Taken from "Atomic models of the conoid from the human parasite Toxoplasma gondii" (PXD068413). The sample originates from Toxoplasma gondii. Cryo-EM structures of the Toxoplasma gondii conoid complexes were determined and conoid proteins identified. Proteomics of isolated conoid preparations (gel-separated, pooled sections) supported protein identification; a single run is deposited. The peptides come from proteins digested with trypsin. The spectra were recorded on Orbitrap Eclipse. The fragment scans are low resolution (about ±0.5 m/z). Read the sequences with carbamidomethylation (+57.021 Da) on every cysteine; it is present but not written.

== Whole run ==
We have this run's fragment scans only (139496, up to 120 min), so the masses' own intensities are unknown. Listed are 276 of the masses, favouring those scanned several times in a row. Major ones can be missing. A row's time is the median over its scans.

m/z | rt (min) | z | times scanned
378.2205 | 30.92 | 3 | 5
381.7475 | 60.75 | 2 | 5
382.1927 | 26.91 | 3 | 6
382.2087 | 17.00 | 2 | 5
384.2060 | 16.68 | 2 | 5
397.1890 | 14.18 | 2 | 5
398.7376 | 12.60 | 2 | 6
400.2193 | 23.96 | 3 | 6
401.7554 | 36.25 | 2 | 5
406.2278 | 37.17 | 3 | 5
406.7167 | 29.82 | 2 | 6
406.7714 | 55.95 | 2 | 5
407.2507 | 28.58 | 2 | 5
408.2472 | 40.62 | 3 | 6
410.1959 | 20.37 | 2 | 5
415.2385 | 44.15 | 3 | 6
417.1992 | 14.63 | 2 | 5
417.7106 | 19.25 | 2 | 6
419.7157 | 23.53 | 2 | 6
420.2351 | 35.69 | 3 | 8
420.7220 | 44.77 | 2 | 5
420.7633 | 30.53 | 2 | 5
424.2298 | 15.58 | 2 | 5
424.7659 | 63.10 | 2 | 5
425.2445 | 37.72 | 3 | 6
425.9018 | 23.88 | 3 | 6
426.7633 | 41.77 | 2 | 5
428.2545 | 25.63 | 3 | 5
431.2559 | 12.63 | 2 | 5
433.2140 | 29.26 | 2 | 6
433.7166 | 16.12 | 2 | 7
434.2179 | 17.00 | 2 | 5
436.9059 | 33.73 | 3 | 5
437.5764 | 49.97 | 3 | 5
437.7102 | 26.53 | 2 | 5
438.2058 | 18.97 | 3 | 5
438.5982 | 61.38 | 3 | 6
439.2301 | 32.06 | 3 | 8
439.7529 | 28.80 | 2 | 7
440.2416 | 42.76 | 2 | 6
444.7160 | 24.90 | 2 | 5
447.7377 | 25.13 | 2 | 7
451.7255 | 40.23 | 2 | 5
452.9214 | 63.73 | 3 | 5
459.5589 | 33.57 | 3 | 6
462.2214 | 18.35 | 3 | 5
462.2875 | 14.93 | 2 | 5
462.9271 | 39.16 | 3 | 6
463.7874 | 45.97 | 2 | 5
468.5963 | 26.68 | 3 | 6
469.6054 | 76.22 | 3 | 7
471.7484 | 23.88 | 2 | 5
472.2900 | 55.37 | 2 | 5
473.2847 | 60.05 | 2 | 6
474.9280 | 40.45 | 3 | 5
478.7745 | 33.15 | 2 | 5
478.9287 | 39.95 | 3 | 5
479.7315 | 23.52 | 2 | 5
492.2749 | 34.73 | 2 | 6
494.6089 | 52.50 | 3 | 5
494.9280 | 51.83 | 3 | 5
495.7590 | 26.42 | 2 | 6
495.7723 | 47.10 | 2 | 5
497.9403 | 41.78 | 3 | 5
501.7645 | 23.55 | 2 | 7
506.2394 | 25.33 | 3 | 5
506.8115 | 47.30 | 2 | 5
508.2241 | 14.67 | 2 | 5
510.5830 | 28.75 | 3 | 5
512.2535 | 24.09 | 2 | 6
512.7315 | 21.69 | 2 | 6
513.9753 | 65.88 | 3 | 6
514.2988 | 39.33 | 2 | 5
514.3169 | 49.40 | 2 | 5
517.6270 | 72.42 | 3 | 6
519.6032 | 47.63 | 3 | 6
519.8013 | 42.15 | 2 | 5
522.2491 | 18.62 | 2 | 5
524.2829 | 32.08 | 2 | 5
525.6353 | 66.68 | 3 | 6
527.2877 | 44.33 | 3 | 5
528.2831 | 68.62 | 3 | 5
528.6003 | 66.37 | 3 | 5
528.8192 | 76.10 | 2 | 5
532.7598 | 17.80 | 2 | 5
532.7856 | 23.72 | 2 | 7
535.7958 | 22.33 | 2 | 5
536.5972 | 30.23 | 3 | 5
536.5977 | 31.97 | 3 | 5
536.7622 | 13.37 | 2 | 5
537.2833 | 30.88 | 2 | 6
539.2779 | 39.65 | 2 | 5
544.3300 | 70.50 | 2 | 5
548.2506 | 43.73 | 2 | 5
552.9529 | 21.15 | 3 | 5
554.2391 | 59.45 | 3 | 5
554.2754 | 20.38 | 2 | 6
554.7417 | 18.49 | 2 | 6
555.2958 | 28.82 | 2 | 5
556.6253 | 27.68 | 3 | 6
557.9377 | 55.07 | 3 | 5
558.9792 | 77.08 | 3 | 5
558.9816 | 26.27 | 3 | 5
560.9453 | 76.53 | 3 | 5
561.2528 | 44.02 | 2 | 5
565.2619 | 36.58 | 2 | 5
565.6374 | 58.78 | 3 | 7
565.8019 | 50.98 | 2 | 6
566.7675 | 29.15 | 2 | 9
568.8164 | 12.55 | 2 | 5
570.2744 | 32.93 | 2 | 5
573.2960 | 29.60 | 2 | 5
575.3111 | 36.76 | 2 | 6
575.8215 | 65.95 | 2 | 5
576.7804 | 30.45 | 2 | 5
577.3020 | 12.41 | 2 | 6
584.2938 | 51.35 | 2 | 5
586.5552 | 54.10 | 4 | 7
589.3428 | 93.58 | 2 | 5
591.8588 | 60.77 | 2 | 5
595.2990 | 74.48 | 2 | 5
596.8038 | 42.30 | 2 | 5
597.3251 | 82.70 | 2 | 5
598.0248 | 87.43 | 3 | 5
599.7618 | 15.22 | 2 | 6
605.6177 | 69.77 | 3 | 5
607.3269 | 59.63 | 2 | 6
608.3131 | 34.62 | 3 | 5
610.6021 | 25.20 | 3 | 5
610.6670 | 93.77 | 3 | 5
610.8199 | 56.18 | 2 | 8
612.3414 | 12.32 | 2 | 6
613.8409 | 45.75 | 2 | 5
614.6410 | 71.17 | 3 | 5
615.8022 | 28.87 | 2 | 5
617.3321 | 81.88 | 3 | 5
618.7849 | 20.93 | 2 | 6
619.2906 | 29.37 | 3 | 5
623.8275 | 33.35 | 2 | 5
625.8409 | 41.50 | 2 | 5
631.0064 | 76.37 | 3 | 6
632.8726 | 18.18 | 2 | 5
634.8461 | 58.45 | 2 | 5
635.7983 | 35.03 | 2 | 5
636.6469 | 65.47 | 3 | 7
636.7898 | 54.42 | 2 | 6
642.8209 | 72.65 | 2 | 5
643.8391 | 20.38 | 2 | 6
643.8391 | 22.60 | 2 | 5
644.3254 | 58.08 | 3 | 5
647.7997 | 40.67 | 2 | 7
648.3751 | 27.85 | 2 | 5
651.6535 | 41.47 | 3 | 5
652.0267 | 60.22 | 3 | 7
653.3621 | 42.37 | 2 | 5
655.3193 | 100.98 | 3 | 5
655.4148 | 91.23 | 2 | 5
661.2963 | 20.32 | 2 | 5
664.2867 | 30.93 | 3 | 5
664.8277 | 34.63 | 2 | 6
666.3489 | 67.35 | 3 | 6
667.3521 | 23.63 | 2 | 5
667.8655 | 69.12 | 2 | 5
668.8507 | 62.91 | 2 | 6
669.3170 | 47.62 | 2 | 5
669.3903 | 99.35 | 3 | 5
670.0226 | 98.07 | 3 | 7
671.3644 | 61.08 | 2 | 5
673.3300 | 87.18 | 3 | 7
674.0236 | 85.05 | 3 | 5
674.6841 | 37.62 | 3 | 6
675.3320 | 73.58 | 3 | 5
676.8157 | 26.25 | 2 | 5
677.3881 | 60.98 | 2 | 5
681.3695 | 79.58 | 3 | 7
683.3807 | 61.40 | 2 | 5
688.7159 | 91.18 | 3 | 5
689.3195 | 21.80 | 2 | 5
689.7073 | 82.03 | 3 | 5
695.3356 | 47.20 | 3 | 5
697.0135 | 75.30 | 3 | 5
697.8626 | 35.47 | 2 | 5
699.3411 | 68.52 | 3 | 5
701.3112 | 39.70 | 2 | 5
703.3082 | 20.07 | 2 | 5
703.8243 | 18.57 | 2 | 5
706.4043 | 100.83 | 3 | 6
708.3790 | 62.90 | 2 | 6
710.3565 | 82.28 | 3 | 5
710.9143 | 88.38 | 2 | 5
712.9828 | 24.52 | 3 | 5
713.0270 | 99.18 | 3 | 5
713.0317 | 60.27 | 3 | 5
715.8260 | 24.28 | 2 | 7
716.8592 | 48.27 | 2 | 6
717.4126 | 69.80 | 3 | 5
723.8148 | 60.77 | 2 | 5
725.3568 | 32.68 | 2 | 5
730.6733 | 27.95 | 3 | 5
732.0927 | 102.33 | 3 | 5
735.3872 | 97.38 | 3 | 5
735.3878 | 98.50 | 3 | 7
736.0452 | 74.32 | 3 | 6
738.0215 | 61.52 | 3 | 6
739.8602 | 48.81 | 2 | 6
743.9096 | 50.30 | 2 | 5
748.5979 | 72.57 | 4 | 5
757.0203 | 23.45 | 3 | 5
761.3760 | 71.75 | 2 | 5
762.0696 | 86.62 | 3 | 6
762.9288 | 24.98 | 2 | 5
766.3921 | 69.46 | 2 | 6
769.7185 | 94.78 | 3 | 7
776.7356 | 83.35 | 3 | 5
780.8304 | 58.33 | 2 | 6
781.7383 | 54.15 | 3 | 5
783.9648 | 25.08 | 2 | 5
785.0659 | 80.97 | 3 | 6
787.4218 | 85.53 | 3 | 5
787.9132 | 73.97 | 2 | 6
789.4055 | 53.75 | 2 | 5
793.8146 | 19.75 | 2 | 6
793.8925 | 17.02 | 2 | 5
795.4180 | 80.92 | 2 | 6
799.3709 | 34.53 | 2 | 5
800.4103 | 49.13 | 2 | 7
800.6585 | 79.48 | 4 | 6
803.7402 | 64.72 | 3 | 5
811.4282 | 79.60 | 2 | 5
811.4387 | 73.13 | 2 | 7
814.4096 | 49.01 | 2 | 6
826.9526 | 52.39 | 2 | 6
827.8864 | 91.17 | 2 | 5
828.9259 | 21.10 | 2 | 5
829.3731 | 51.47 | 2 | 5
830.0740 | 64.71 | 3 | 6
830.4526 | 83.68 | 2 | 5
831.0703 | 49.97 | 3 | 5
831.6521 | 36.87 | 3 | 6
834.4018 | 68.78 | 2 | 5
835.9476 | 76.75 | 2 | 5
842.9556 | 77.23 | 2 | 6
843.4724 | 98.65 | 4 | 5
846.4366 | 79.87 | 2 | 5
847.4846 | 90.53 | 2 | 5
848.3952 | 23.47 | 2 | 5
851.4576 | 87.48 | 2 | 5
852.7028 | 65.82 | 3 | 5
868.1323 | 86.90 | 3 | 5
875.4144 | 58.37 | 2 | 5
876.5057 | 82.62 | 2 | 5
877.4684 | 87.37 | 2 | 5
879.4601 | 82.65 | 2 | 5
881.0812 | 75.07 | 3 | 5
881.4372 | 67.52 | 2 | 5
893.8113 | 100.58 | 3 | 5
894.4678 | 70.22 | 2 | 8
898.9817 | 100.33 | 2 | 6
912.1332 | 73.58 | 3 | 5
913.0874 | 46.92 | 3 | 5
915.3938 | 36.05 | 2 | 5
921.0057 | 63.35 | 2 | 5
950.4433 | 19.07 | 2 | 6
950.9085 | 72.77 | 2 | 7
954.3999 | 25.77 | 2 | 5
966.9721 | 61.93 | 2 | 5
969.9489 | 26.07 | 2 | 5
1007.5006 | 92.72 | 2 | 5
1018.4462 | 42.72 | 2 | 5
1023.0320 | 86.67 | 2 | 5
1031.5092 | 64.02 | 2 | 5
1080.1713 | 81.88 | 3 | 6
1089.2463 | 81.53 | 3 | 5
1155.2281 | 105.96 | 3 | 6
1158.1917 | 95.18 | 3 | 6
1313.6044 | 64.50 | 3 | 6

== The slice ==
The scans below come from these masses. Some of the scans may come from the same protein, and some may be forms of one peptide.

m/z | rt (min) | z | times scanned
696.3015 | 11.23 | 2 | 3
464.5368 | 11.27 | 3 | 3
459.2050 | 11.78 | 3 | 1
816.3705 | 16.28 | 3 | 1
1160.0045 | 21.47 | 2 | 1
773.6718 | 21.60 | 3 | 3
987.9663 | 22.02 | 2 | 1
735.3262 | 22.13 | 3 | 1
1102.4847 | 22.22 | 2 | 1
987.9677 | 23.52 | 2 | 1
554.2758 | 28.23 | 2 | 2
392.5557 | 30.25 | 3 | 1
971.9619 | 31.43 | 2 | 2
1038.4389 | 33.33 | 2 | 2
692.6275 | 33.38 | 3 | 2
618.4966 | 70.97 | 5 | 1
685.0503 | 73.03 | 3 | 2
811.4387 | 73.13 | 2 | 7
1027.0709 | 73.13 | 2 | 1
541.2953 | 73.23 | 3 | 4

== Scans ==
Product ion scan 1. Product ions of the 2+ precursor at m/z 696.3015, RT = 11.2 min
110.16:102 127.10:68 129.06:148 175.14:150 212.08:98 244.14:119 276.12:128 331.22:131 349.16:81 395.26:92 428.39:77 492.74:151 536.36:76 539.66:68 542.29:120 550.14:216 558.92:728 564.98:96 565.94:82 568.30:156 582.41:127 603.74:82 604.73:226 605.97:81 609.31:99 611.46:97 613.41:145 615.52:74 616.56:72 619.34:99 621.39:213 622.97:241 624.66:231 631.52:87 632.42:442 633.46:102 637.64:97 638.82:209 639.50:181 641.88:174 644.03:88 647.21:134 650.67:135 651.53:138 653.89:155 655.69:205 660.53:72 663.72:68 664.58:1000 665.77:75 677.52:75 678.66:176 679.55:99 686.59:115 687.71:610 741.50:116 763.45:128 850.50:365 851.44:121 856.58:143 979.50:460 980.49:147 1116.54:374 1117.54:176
Peak annotations: immonium H (110.16), y1 (175.14), b2 (276.12), b3-H2O (395.26), b4 (542.29), y9++ (558.92), b5-H2O (611.46), y4 (619.34), y10++ (622.97), precursor-H2O++ (687.71), y6 (763.45), y7 (850.50), y7 M+1 (851.44), y8 (979.50), y8 M+1 (980.49), y9 (1116.54), y9 M+1 (1117.54)
ID: M[Oxidation]KHESSGFCHR (almost certain, 99%)

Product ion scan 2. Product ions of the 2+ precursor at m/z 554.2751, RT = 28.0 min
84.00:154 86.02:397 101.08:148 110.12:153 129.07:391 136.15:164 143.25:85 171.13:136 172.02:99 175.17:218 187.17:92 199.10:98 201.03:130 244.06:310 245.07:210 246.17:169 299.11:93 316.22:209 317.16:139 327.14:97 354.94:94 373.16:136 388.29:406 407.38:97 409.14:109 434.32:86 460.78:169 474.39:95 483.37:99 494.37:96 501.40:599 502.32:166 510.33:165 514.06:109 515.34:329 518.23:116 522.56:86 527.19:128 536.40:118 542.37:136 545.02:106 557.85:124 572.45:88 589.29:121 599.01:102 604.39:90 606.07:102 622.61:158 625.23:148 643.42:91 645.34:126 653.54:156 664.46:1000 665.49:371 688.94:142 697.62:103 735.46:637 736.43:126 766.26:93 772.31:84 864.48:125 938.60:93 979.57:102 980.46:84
Peak annotations: immonium L/I (86.02), a2 (101.08), b2 (129.07), immonium Y (136.15), y1 (175.17), b3 (244.06), y2 (246.17), b4 (373.16), y4 (388.29), y5 (501.40), y5 M+1 (502.32), b6-H2O (589.29), y6 (664.46), y6 M+1 (665.49), y7 (735.46), y7 M+1 (736.43), y8 (864.48), y9 (979.57)
ID: GADEAYIAAAR (almost certain, 99%)

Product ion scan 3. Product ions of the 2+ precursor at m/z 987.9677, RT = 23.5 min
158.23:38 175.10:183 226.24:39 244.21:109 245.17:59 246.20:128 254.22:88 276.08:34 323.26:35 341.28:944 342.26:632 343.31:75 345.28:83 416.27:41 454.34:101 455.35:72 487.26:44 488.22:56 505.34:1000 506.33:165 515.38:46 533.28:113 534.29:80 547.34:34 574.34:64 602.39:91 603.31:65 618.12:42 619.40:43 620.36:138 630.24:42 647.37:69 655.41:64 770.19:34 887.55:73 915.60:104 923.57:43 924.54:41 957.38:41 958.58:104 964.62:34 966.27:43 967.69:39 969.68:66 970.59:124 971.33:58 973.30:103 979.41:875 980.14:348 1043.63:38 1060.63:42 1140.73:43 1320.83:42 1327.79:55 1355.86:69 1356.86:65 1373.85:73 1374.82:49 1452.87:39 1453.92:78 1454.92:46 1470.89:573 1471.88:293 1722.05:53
Peak annotations: y1-NH3 (158.23), y1 (175.10), a2 (226.24), b2 (254.22), y5-H2O (487.26), y5-NH3 (488.22), y5 (505.34), y5 M+1 (506.33), y6-H2O (602.39), y6 (620.36), b7 (655.41), a9 (887.55), b9 (915.60), precursor-H2O++ (979.41), y10-NH3 (1043.63), y10 (1060.63), b11 (1140.73), a13 (1327.79), b13 (1355.86), b13 M+1 (1356.86), b14-H2O (1452.87), b14 (1470.89), b14 M+1 (1471.88)
ID: RPGLSGSPYPQSQN[Deamidated]GSGER (highly likely, 90%)

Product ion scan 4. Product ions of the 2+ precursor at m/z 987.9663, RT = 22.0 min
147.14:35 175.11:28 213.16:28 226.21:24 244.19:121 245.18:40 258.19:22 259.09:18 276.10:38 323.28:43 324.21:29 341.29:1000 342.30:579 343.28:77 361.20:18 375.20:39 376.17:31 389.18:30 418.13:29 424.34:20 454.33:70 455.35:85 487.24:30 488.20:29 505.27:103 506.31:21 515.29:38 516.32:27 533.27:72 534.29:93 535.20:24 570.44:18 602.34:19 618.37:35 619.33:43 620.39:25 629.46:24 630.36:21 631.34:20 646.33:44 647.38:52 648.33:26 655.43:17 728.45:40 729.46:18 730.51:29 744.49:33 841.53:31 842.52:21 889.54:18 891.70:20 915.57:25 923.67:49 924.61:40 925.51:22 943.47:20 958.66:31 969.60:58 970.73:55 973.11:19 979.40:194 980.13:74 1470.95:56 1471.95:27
The same precursor as scan 3. Shared peaks include scan 3's b7, b9, y1 and y5.
Peak annotations: y1 (175.11), a2 (226.21), y3 (361.20), b4 (424.34), y5-H2O (487.24), y5 (505.27), y5 M+1 (506.31), b7 (655.43), b9 (915.57)
ID: RPGLSGSPYPQSQN[Deamidated]GSGER (more likely than not, 80%)

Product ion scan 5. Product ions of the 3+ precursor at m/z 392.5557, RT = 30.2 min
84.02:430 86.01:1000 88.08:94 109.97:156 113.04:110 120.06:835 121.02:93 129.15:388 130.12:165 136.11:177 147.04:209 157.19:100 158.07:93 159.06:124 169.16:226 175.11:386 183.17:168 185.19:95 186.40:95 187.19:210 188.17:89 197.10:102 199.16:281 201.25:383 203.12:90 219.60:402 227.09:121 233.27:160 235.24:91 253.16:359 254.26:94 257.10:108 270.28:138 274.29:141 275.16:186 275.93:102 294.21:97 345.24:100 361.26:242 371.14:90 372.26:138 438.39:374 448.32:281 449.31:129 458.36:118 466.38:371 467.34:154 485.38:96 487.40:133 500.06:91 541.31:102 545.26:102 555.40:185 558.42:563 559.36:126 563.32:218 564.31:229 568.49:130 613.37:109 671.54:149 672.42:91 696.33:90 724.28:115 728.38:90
Peak annotations: immonium L/I (86.01), immonium F (120.06), y1-H2O (157.19), y1 (175.11), b2-NH3 (253.16), b2 (270.28), y2 (274.29), y3 (361.26), a4 (438.39), y4 (448.32), b4 (466.38), b4 M+1 (467.34), y5 (563.32), b5 (613.37), b6 (728.38)
ID: LRPVFDSSVR (highly likely, 95%)

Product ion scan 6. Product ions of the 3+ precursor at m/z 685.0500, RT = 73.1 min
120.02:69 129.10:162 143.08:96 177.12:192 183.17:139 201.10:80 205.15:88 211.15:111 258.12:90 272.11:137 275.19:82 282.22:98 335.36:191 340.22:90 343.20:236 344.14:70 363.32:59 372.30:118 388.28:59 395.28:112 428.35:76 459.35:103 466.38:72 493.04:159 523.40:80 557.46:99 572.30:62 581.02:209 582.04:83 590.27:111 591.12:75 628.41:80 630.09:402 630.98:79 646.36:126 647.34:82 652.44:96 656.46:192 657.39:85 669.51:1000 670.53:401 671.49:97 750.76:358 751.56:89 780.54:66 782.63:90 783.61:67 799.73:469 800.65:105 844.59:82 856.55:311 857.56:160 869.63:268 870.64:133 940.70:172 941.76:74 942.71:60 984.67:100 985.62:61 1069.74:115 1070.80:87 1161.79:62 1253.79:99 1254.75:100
Peak annotations: immonium F (120.02), a2 (177.12), b2 (205.15), y3 (275.19), y7++ (335.36), b7++ (372.30), y4 (388.28), y5 (459.35), b9++ (493.04), b10++ (557.46), b6-H2O (628.41), b6 (646.36), y7-NH3 (652.44), y7 (669.51), y7 M+1 (670.53), y8 (782.63), b8 (856.55), b8 M+1 (857.56), y9 (869.63), y9 M+1 (870.64), y10 (940.70), y10 M+1 (941.76), b9 (984.67), b9 M+1 (985.62), y11 (1069.74), y11 M+1 (1070.80)
ID: GFEKPSPIQEASIPIALAGK (almost certain, 99%)

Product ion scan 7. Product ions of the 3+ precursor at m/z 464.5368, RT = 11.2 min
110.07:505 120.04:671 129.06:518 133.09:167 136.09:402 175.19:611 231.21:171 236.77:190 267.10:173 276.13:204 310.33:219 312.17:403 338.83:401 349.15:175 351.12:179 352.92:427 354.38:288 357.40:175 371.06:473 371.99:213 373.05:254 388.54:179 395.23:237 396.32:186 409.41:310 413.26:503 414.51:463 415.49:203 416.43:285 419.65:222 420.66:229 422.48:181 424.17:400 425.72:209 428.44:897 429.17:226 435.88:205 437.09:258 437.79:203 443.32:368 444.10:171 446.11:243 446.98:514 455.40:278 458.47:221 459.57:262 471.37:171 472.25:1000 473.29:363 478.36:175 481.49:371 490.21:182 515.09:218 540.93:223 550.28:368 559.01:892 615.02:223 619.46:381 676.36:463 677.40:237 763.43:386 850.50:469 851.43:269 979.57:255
Same neutral mass as scan 1, at another charge and at about the same time. Shared peaks include scan 1's b2, y1, y4, y6, y7, y8 and y9++.
Peak annotations: immonium H (110.07), immonium F (120.04), y1 (175.19), y3++ (236.77), b2 (276.13), y4++ (310.33), y2 (312.17), y5++ (338.83), b3-H2O (395.23), b3 (413.26), y7++ (425.72), y3 (472.25), y3 M+1 (473.29), y8++ (490.21), b9++ (540.93), y9++ (559.01), y4 (619.46), y5 (676.36), y5 M+1 (677.40), y6 (763.43), y7 (850.50), y7 M+1 (851.43), y8 (979.57)
ID: M[Oxidation]KHESSGFCHR (almost certain, 99%)

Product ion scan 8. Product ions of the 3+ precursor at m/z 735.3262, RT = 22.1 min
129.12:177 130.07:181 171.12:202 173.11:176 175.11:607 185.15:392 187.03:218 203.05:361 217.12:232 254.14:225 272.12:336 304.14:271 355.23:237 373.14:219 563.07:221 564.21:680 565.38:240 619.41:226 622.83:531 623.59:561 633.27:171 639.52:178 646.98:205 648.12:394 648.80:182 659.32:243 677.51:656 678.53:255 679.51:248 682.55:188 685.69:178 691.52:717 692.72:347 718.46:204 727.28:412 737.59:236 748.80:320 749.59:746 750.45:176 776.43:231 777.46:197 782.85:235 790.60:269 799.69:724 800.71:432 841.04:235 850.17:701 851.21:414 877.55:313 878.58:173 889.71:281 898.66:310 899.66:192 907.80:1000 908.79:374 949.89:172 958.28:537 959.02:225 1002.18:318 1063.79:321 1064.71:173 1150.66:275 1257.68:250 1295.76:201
Peak annotations: y1-H2O (129.12), y1-NH3 (130.07), a2 (175.11), b2-H2O (185.15), b2 (203.05), b3-H2O (272.12), b4-H2O (373.14), y4 (564.21), y4 M+1 (565.38), y11++ (619.41), y12++ (648.12), y5-H2O (659.32), y5 (677.51), y5 M+1 (678.53), y13-H2O++ (682.55), y13++ (691.52), y14++ (748.80), y6 (776.43), y15-H2O++ (790.60), y15++ (799.69), y16-H2O++ (841.04), y16++ (850.17), y7 (877.55), y7 M+1 (878.58), y17++ (907.80), y18++ (958.28), y9 (1063.79), y9 M+1 (1064.71), y10 (1150.66)
ID: DSSTDTTDSGSSGETVICTRK (almost certain, 99%)

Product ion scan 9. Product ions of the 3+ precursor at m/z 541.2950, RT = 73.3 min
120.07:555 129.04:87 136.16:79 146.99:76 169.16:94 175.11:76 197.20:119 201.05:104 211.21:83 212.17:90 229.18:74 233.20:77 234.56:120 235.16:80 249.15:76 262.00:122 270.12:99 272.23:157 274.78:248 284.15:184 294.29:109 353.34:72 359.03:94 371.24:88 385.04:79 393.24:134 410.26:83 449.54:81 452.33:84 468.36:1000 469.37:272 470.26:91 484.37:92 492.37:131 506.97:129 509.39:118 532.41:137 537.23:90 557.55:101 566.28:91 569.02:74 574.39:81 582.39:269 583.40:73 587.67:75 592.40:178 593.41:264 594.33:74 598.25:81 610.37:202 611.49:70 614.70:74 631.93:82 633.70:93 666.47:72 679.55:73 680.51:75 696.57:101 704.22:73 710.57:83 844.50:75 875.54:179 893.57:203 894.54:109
Peak annotations: immonium F (120.07), y1 (175.11), y2 (272.23), y3-H2O (353.34), y3 (371.24), b4-NH3 (393.24), b4 (410.26), y4 (468.36), y4 M+1 (469.37), b5-NH3 (492.37), y9++ (506.97), b5 (509.39), y10++ (557.55), b11-H2O++ (569.02), y5 (582.39), y5 M+1 (583.40), b6-H2O (592.40), b6-NH3 (593.41), b6-NH3 M+1 (594.33), b6 (610.37), b6 M+1 (611.49), y7 (844.50), b9-H2O (875.54), b9 (893.57), b9 M+1 (894.54)
ID: QPLAVTPADFNPVPR (almost certain, 99%)

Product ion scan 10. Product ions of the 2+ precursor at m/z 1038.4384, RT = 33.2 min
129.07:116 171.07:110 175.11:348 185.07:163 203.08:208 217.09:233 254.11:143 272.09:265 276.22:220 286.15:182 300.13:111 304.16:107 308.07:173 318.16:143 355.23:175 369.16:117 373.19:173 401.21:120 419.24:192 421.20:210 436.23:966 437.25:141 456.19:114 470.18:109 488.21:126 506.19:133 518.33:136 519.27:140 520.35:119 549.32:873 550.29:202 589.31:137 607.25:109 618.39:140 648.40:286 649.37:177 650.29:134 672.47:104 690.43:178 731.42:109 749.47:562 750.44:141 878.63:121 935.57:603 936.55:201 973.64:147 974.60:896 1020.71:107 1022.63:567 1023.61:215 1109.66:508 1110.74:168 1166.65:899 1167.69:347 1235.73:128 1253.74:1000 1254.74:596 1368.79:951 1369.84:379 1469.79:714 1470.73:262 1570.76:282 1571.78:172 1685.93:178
Against scan 8, this peptide measures about 128.09 Da lighter. The peaks in common include scan 8's b2. Shifted by that mass: scan 8's y4 to 436.23 (y3 here), y5 to 549.32 (y4 here), y6 to 648.40 (y5 here), y7 to 749.47 (y6 here), y9 to 935.57 (y8 here).
Peak annotations: a2 or y1 (175.11), b2-H2O (185.07), b2 (203.08), b3-H2O (272.09), y2 (276.22), b4-H2O (373.19), y3-NH3 (419.24), y3 (436.23), y3 M+1 (437.25), b5-H2O (488.21), b5 (506.19), y4 (549.32), y4 M+1 (550.29), b6-H2O (589.31), b6 (607.25), y12-H2O++ (618.39), y5 (648.40), b7-H2O (690.43), y6-H2O (731.42), y6 (749.47), y6 M+1 (750.44), y7 (878.63), y8 (935.57), y8 M+1 (936.55), y9 (1022.63), y9 M+1 (1023.61), y10 (1109.66), y10 M+1 (1110.74), y11 (1166.65), y11 M+1 (1167.69), y12-H2O (1235.73), y12 (1253.74), y12 M+1 (1254.74), y13 (1368.79), y13 M+1 (1369.84), y14 (1469.79), y14 M+1 (1470.73), y15 (1570.76), y15 M+1 (1571.78), y16 (1685.93)
ID: DSSTDTTDSGSSGETVICTR (almost certain, 99%)

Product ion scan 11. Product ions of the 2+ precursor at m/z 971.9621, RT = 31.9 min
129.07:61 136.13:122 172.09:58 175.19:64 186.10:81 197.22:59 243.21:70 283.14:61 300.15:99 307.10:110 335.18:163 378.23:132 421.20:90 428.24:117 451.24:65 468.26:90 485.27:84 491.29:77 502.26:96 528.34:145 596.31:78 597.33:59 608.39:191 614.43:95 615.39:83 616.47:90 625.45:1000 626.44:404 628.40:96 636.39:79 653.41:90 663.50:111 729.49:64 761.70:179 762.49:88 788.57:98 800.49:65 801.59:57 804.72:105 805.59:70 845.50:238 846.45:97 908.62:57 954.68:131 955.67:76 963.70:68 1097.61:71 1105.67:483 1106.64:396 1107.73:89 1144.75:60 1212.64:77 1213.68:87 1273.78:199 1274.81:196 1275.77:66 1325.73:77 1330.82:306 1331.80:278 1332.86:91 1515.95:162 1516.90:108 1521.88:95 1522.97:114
Peak annotations: immonium Y (136.13), y1 (175.19), b2 (186.10), b3-NH3 (283.14), b3 (300.15), b4 (428.24), b5-NH3 (468.26), b5 (485.27), y4 (528.34), b6-NH3 (596.31), y5-NH3 (608.39), y5 (625.45), y5 M+1 (626.44), b7-NH3 (653.41), y6 (788.57), y7 (845.50), y7 M+1 (846.45), y9 (1105.67), y9 M+1 (1106.64), y11 (1273.78), y11 M+1 (1274.81), y12 (1330.82), y12 M+1 (1331.80), y14 (1515.95), y14 M+1 (1516.90)
ID: NANQGQGPAPYGYPPQQR (almost certain, 99%)

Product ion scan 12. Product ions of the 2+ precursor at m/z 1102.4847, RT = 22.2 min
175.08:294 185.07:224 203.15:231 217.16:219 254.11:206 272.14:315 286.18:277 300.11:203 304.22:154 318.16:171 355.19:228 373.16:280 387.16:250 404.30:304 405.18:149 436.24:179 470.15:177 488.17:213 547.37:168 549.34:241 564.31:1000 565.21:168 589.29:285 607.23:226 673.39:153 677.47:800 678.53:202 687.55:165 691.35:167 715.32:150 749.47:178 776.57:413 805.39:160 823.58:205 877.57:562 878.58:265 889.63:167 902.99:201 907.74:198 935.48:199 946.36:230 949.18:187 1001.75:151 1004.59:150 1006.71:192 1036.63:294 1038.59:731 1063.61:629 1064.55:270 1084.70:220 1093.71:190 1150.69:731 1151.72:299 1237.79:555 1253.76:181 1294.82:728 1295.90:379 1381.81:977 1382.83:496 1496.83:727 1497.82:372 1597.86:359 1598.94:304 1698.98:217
The same neutral mass as scan 8, in a different charge state and at about the same time. The peaks in common include scan 8's b2, y4, y5, y6, y7, y9, y10 and y17++.
Peak annotations: a2 (175.08), b2-H2O (185.07), b2 (203.15), b3-H2O (272.14), b4-H2O (373.16), y3 (404.30), b5-H2O (488.17), y4-NH3 (547.37), y4 (564.31), y4 M+1 (565.21), b6-H2O (589.29), b6 (607.23), y5 (677.47), y5 M+1 (678.53), y13++ or b7-NH3 (691.35), y6 (776.57), b8-H2O (805.39), b8 (823.58), y7 (877.57), y7 M+1 (878.58), y17++ (907.74), y18-H2O++ (949.18), y19++ (1001.75), y8 (1006.71), y9 (1063.61), y9 M+1 (1064.55), precursor-H2O++ (1093.71), y10 (1150.69), y10 M+1 (1151.72), y11 (1237.79), y12 (1294.82), y12 M+1 (1295.90), y13 (1381.81), y13 M+1 (1382.83), y14 (1496.83), y14 M+1 (1497.82), y15 (1597.86), y15 M+1 (1598.94), y16 (1698.98)
ID: DSSTDTTDSGSSGETVICTRK (almost certain, 99%)

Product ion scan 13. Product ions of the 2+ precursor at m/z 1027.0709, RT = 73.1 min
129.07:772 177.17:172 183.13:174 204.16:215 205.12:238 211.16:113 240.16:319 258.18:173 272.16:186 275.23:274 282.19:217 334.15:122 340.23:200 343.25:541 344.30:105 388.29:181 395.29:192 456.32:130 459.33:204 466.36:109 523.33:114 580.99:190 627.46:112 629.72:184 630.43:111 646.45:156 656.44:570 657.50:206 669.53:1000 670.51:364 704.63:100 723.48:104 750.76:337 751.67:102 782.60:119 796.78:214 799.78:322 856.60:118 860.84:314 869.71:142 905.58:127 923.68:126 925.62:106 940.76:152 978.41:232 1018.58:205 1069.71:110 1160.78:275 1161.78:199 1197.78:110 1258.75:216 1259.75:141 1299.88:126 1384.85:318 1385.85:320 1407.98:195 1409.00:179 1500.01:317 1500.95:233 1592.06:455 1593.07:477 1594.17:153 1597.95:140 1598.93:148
The same neutral mass as scan 6, in a different charge state and at about the same time. Recurring here: that scan's y3, y4, y5, y7, y8, y9, y10 and y11.
Peak annotations: a2 (177.17), y2 (204.16), b2 (205.12), y3-NH3 (258.18), y3 (275.23), b3 (334.15), y4 (388.29), y5 (459.33), b6 (646.45), y7 (669.53), y7 M+1 (670.51), y14++ (704.63), y8 (782.60), y16++ (796.78), b8 (856.60), y17++ (860.84), y9 (869.71), y10-NH3 (923.68), y10 (940.76), y11 (1069.71), y12 (1197.78), b13 (1384.85), b13 M+1 (1385.85), y14 (1407.98), y14 M+1 (1409.00), y16 (1592.06), y16 M+1 (1593.07)
ID: GFEKPSPIQEASIPIALAGK (almost certain, 99%)

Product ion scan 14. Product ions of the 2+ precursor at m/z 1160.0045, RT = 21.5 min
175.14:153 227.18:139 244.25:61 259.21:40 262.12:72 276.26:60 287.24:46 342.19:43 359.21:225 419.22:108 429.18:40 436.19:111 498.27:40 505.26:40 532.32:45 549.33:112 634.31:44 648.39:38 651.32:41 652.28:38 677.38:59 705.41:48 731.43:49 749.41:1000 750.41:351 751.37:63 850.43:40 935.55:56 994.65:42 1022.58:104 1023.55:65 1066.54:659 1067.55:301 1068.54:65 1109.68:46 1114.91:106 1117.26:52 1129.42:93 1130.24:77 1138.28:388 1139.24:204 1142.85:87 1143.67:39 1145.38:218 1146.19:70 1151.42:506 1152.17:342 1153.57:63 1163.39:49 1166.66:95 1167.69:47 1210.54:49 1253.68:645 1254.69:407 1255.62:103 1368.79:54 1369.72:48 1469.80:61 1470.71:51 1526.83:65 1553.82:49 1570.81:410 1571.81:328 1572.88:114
Compared with scan 10, this peptide measures about 243.13 Da heavier. The peaks in common include scan 10's y8, y9, y10, y11, y12, y13, y14 and y15. Shifted by that mass: scan 10's b6 to 850.43 (b8 here).
Peak annotations: y1 (175.14), b2-NH3 (227.18), b2 (244.25), y2-NH3 (259.21), y2 (276.26), b3-NH3 (342.19), b3 (359.21), y3-NH3 (419.22), b4-NH3 (429.18), y3 (436.19), a5 (505.26), y4-NH3 (532.32), y4 (549.33), b6 (634.31), y5 (648.39), b7 or y6 (749.41), b8 (850.43), y8 (935.55), y9 (1022.58), y9 M+1 (1023.55), b10 (1066.54), b10 M+1 (1067.55), y10 (1109.68), precursor-H2O++ (1151.42), b11 (1153.57), y11 (1166.66), y11 M+1 (1167.69), b12 (1210.54), y12 (1253.68), y12 M+1 (1254.69), y13 (1368.79), y13 M+1 (1369.72), y14 (1469.80), y14 M+1 (1470.71), y15 (1570.81), y15 M+1 (1571.81)
ID: SRDSSTDTTDSGSSGETVICTR (almost certain, 99%)

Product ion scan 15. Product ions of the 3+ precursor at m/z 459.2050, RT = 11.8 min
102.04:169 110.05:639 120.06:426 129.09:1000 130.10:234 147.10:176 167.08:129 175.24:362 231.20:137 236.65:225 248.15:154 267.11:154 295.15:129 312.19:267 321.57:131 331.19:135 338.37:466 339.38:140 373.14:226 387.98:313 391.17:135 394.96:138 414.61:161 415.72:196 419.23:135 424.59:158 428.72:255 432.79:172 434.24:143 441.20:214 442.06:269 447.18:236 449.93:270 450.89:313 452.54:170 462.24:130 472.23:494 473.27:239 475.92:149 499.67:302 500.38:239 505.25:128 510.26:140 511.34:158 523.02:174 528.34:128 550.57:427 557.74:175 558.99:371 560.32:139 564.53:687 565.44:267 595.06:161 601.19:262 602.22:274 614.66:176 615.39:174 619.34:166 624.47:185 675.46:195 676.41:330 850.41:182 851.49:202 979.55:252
Against scan 1, this peptide measures about 16.00 Da lighter. The peaks in common include that scan's y1, y4, y7, y8 and y9++.
Peak annotations: immonium H (110.05), immonium F (120.06), y1 (175.24), y2 (312.19), y3 (472.23), y9++ (558.99), y4 (619.34), y5 (676.41), y7 (850.41), y8 (979.55)
ID: MKHESSGFCHR (almost certain, 98%)

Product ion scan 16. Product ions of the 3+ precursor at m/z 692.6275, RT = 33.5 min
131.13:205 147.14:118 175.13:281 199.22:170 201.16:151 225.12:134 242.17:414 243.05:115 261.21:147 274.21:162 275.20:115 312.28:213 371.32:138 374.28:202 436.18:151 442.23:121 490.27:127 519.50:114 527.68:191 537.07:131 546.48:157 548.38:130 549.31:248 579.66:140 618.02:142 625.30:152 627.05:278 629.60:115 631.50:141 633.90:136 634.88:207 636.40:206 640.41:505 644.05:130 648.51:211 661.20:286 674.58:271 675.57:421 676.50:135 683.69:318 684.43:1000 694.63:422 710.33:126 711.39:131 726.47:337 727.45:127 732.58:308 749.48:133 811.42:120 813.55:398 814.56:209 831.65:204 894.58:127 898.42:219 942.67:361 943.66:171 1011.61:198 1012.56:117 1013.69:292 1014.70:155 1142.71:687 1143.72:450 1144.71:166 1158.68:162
Same neutral mass as scan 10, in a different charge state and at about the same time. The peaks in common include scan 10's y3, y4, y5 and y6.
Peak annotations: y1 (175.13), y3 (436.18), b11++ (527.68), y4 (549.31), y5 (648.51), y14-H2O++ (726.47), y6 (749.48), b19-H2O++ (942.67)
ID: DSSTDTTDSGSSGETVICTR (highly likely, 90%)

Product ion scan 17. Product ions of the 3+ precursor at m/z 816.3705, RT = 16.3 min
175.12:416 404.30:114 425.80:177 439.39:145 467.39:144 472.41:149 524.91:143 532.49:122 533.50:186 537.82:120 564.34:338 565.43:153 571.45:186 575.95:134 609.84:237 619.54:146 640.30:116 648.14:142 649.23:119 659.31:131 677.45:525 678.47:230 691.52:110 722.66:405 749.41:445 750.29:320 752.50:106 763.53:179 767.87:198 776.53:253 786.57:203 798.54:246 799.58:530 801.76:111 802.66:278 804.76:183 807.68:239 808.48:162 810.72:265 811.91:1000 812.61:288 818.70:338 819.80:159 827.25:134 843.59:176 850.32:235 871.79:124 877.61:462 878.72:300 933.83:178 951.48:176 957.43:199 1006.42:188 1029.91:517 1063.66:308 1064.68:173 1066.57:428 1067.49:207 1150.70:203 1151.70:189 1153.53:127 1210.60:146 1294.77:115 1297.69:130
Compared with scan 14, the neutral mass is about 128.10 Da heavier. Recurring here: scan 14's b10, b11 and b12. Moved by the same mass: scan 14's y2 to 404.30 (y3 here), y3 to 564.34 (y4 here), y4 to 677.45 (y5 here), y5 to 776.53 (y6 here), y8 to 1063.66 (y9 here).
Peak annotations: y3 (404.30), b8++ (425.80), y7++ (439.39), y9++ (532.49), y4 (564.34), y4 M+1 (565.43), y10++ (575.95), y11++ (619.54), b13-H2O++ (640.30), y12++ (648.14), y5 (677.45), y5 M+1 (678.47), y13++ (691.52), b7 (749.41), y6 (776.53), y15++ (799.58), precursor-H2O+++ (810.72), y16++ or b8 (850.32), y7 (877.61), y7 M+1 (878.72), b9 (951.48), y9 (1063.66), y9 M+1 (1064.68), b10 (1066.57), b10 M+1 (1067.49), y10 (1150.70), b11 (1153.53), b12 (1210.60), y12 (1294.77), b13 (1297.69)
ID: SRDSSTDTTDSGSSGETVICTRK (almost certain, 99%)

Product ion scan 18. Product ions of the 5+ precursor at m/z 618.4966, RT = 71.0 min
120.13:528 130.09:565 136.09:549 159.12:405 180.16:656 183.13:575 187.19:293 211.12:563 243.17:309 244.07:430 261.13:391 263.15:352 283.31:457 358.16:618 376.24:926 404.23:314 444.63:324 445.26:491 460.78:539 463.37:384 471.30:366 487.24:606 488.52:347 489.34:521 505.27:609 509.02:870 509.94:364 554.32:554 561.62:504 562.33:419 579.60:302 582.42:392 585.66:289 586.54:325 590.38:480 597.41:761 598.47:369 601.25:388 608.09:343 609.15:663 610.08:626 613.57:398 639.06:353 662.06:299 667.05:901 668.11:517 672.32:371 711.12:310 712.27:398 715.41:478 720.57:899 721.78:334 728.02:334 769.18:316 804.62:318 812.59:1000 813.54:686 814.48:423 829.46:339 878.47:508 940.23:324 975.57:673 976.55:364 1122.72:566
Peak annotations: nothing assigned
ID: none found

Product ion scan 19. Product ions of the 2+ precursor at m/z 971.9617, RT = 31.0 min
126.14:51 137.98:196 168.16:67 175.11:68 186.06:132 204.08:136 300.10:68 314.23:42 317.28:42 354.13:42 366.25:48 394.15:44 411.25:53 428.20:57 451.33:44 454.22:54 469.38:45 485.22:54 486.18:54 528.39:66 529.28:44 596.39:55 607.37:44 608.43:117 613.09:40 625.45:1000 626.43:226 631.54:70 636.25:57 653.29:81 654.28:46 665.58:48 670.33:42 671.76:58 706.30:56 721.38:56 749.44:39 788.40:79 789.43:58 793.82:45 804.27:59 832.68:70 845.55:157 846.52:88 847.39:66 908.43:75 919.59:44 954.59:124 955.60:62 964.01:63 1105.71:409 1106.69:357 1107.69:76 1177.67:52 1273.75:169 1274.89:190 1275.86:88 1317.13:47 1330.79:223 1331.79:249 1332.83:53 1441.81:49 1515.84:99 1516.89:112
Same precursor as scan 11. The peaks in common include scan 11's y4, y5, y6, y7, y9, y11, y12 and y14.
Peak annotations: b2-H2O (168.16), y1 (175.11), b2 (186.06), b3 (300.10), b4-NH3 (411.25), b4 (428.20), b5 (485.22), y4 (528.39), b6-NH3 (596.39), y5-H2O (607.37), y5-NH3 (608.43), y5 (625.45), y5 M+1 (626.43), b7-NH3 (653.29), b7 (670.33), b8-H2O (749.44), y6 (788.40), y7 (845.55), y7 M+1 (846.52), y9 (1105.71), y9 M+1 (1106.69), y11 (1273.75), y12 (1330.79), y13-NH3 (1441.81), y14 (1515.84), y14 M+1 (1516.89)
ID: NANQGQGPAPYGYPPQQR (almost certain, 99%)

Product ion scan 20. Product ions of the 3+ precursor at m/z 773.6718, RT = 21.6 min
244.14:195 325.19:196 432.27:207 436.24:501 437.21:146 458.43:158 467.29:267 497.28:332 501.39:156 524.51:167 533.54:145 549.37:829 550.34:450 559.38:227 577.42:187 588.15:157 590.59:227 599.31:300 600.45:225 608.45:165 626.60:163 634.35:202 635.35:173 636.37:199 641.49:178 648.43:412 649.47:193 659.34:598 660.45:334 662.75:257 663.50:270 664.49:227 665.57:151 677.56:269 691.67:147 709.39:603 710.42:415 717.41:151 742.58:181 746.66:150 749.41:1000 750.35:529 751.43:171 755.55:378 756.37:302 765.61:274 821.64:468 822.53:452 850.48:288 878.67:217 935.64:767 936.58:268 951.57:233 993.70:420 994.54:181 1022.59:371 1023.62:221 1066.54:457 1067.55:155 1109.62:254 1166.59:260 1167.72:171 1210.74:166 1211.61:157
The same neutral mass as scan 14, in a different charge state and at about the same time. Recurring here: that scan's b10, y3, y4, y5, y8, y9, y10 and y11.
Peak annotations: b2 (244.14), y3 (436.24), y3 M+1 (437.21), y4 (549.37), b11++ (577.42), b6 (634.35), y5 (648.43), b7 or y6 (749.41), b8 (850.48), y7 (878.67), y8 (935.64), y8 M+1 (936.58), b9 (951.57), y9 (1022.59), y9 M+1 (1023.62), b10 (1066.54), b10 M+1 (1067.55), y10 (1109.62), y11 (1166.59), y11 M+1 (1167.72)
ID: SRDSSTDTTDSGSSGETVICTR (almost certain, 99%)

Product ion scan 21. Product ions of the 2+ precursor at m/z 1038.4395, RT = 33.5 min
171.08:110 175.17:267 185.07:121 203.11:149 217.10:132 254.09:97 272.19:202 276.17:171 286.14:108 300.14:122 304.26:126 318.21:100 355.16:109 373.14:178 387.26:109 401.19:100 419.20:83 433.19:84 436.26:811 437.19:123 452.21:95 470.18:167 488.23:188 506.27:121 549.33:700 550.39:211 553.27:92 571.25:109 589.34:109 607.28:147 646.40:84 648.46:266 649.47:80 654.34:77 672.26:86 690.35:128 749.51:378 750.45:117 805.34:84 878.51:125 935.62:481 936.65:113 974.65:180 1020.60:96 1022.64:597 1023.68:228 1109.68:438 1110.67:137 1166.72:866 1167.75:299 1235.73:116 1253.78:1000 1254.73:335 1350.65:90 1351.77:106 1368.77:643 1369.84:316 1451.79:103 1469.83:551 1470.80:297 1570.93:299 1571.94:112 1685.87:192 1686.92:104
Same precursor as scan 10 and at about the same time. Recurring here: that scan's y9, y10, y11, y12, y13, y14, y15 and y16.
Peak annotations: a2 or y1 (175.17), b2 (203.11), b3-H2O (272.19), y2 (276.17), y3 (436.26), y3 M+1 (437.19), b5-H2O (488.23), b5 (506.27), y4 (549.33), y4 M+1 (550.39), b6-H2O (589.34), b6 (607.28), y5 (648.46), y5 M+1 (649.47), b7-H2O (690.35), y6 (749.51), y6 M+1 (750.45), b8-H2O (805.34), y7 (878.51), y8 (935.62), y8 M+1 (936.65), y9 (1022.64), y9 M+1 (1023.68), y10 (1109.68), y10 M+1 (1110.67), y11 (1166.72), y11 M+1 (1167.75), y12-H2O (1235.73), y12 (1253.78), y12 M+1 (1254.73), y13-NH3 (1351.77), y13 (1368.77), y13 M+1 (1369.84), y14-H2O (1451.79), y14 (1469.83), y14 M+1 (1470.80), y15 (1570.93), y15 M+1 (1571.94), y16 (1685.87), y16 M+1 (1686.92)
ID: DSSTDTTDSGSSGETVICTR (almost certain, 99%)

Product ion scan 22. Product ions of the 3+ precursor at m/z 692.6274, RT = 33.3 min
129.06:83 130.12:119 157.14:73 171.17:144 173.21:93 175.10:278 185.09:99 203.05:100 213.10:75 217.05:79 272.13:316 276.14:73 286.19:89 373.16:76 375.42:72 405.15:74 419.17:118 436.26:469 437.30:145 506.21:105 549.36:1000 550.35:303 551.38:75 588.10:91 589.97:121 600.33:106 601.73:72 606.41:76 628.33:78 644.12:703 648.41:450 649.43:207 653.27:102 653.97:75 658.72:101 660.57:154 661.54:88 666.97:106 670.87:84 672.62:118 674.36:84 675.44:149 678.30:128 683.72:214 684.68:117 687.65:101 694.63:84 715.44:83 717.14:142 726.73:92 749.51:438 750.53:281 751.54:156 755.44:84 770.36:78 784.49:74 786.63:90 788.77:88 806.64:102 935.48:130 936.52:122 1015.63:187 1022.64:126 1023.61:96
Same precursor as scan 16 and at about the same time. Shared peaks include scan 16's y3, y4, y5 and y6.
Peak annotations: y1-H2O (157.14), y1 or a2 (175.10), b2-H2O (185.09), b2 (203.05), b3-H2O (272.13), y2 (276.14), b4-H2O (373.16), y6++ (375.42), y3 (436.26), y3 M+1 (437.30), b5 (506.21), y4 (549.36), y4 M+1 (550.35), y5 (648.41), y5 M+1 (649.43), y6 (749.51), b16-H2O++ (755.44), y8 (935.48), y9 (1022.64), y9 M+1 (1023.61)
ID: DSSTDTTDSGSSGETVICTR (almost certain, 99%)

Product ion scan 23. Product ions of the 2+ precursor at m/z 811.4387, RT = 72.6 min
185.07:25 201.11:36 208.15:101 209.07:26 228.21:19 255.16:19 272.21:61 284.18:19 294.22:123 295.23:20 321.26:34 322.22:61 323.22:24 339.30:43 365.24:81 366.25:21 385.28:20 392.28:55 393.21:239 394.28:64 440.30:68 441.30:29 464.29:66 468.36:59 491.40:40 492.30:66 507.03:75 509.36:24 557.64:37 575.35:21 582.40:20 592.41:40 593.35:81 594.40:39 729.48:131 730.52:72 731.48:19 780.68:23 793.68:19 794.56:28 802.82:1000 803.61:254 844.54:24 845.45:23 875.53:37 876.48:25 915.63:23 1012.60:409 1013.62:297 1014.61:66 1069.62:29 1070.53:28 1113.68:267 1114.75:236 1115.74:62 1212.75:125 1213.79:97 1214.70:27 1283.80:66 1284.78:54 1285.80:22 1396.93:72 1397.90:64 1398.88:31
The same neutral mass as scan 9, at another charge. The peaks in common include that scan's b5, y2, y4, y5, y7 and y9++.
Peak annotations: b2-H2O (208.15), y2 (272.21), b3-H2O (321.26), b3-NH3 (322.22), b3 (339.30), b4-H2O (392.28), b4-NH3 (393.21), b4-NH3 M+1 (394.28), y4 (468.36), b5-H2O (491.40), b5-NH3 (492.30), y9++ (507.03), b5 (509.36), y5 (582.40), b6-H2O (592.41), b6-NH3 (593.35), b6-NH3 M+1 (594.40), y6 (729.48), y6 M+1 (730.52), precursor-H2O++ (802.82), y7 (844.54), b9-H2O (875.53), y8 (915.63), y9 (1012.60), y9 M+1 (1013.62), y10 (1113.68), y10 M+1 (1114.75), y11 (1212.75), y11 M+1 (1213.79), y12 (1283.80), y12 M+1 (1284.78), y13 (1396.93), y13 M+1 (1397.90)
ID: QPLAVTPADFNPVPR (almost certain, 99%)

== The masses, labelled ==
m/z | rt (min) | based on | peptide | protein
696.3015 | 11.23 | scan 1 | M[Oxidation]KHESSGFCHR | Uncharacterized protein (A0A125YRH1)
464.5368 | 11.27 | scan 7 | M[Oxidation]KHESSGFCHR | Uncharacterized protein (A0A125YRH1)
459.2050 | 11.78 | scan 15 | MKHESSGFCHR | Uncharacterized protein (A0A125YRH1)
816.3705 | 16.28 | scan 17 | SRDSSTDTTDSGSSGETVICTRK | Uncharacterized protein (A0A125YRH1)
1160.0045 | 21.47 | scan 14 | SRDSSTDTTDSGSSGETVICTR | Uncharacterized protein (A0A125YRH1)
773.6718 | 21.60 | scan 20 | SRDSSTDTTDSGSSGETVICTR | Uncharacterized protein (A0A125YRH1)
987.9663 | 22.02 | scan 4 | RPGLSGSPYPQSQN[Deamidated]GSGER (uncertain) | DDX6, if the peptide is right
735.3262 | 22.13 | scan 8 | DSSTDTTDSGSSGETVICTRK | Uncharacterized protein (A0A125YRH1)
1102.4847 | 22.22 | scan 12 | DSSTDTTDSGSSGETVICTRK | Uncharacterized protein (A0A125YRH1)
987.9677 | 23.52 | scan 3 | RPGLSGSPYPQSQN[Deamidated]GSGER | DDX6
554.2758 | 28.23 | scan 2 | GADEAYIAAAR | Uncharacterized protein (S8FDU5)
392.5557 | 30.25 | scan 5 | LRPVFDSSVR | Uncharacterized protein (S8FDU5)
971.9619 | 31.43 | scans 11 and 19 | NANQGQGPAPYGYPPQQR | DDX6
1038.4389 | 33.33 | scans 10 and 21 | DSSTDTTDSGSSGETVICTR | Uncharacterized protein (A0A125YRH1)
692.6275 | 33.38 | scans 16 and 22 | DSSTDTTDSGSSGETVICTR | Uncharacterized protein (A0A125YRH1)
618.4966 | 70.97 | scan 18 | unlabelled | -
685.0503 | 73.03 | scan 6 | GFEKPSPIQEASIPIALAGK | DDX6
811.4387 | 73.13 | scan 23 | QPLAVTPADFNPVPR | Uncharacterized protein (A0A125YRH1)
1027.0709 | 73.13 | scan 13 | GFEKPSPIQEASIPIALAGK | DDX6
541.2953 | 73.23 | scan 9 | QPLAVTPADFNPVPR | Uncharacterized protein (A0A125YRH1)

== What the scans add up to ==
- Scans 1, 7, 8, 9, 10, 12, 14, 15, 16, 17, 20, 21, 22 and 23: 6 peptides of Uncharacterized protein (TGME49_320030, A0A125YRH1). These scans cover residues 1-11, 24-46 and 83-97 of its 752 residues.
- Scans 2 and 5: 2 peptides of Uncharacterized protein (TGME49_252340, S8FDU5). These scans cover residues 195-204 and 1070-1080 of its 1243 residues.
- Scans 3, 6, 11, 13 and 19: 3 peptides of RNA helicase (DDX6, A0A125YUU4). These scans cover residues 9-45 and 121-140 of its 475 residues. Scan 4 may belong here too.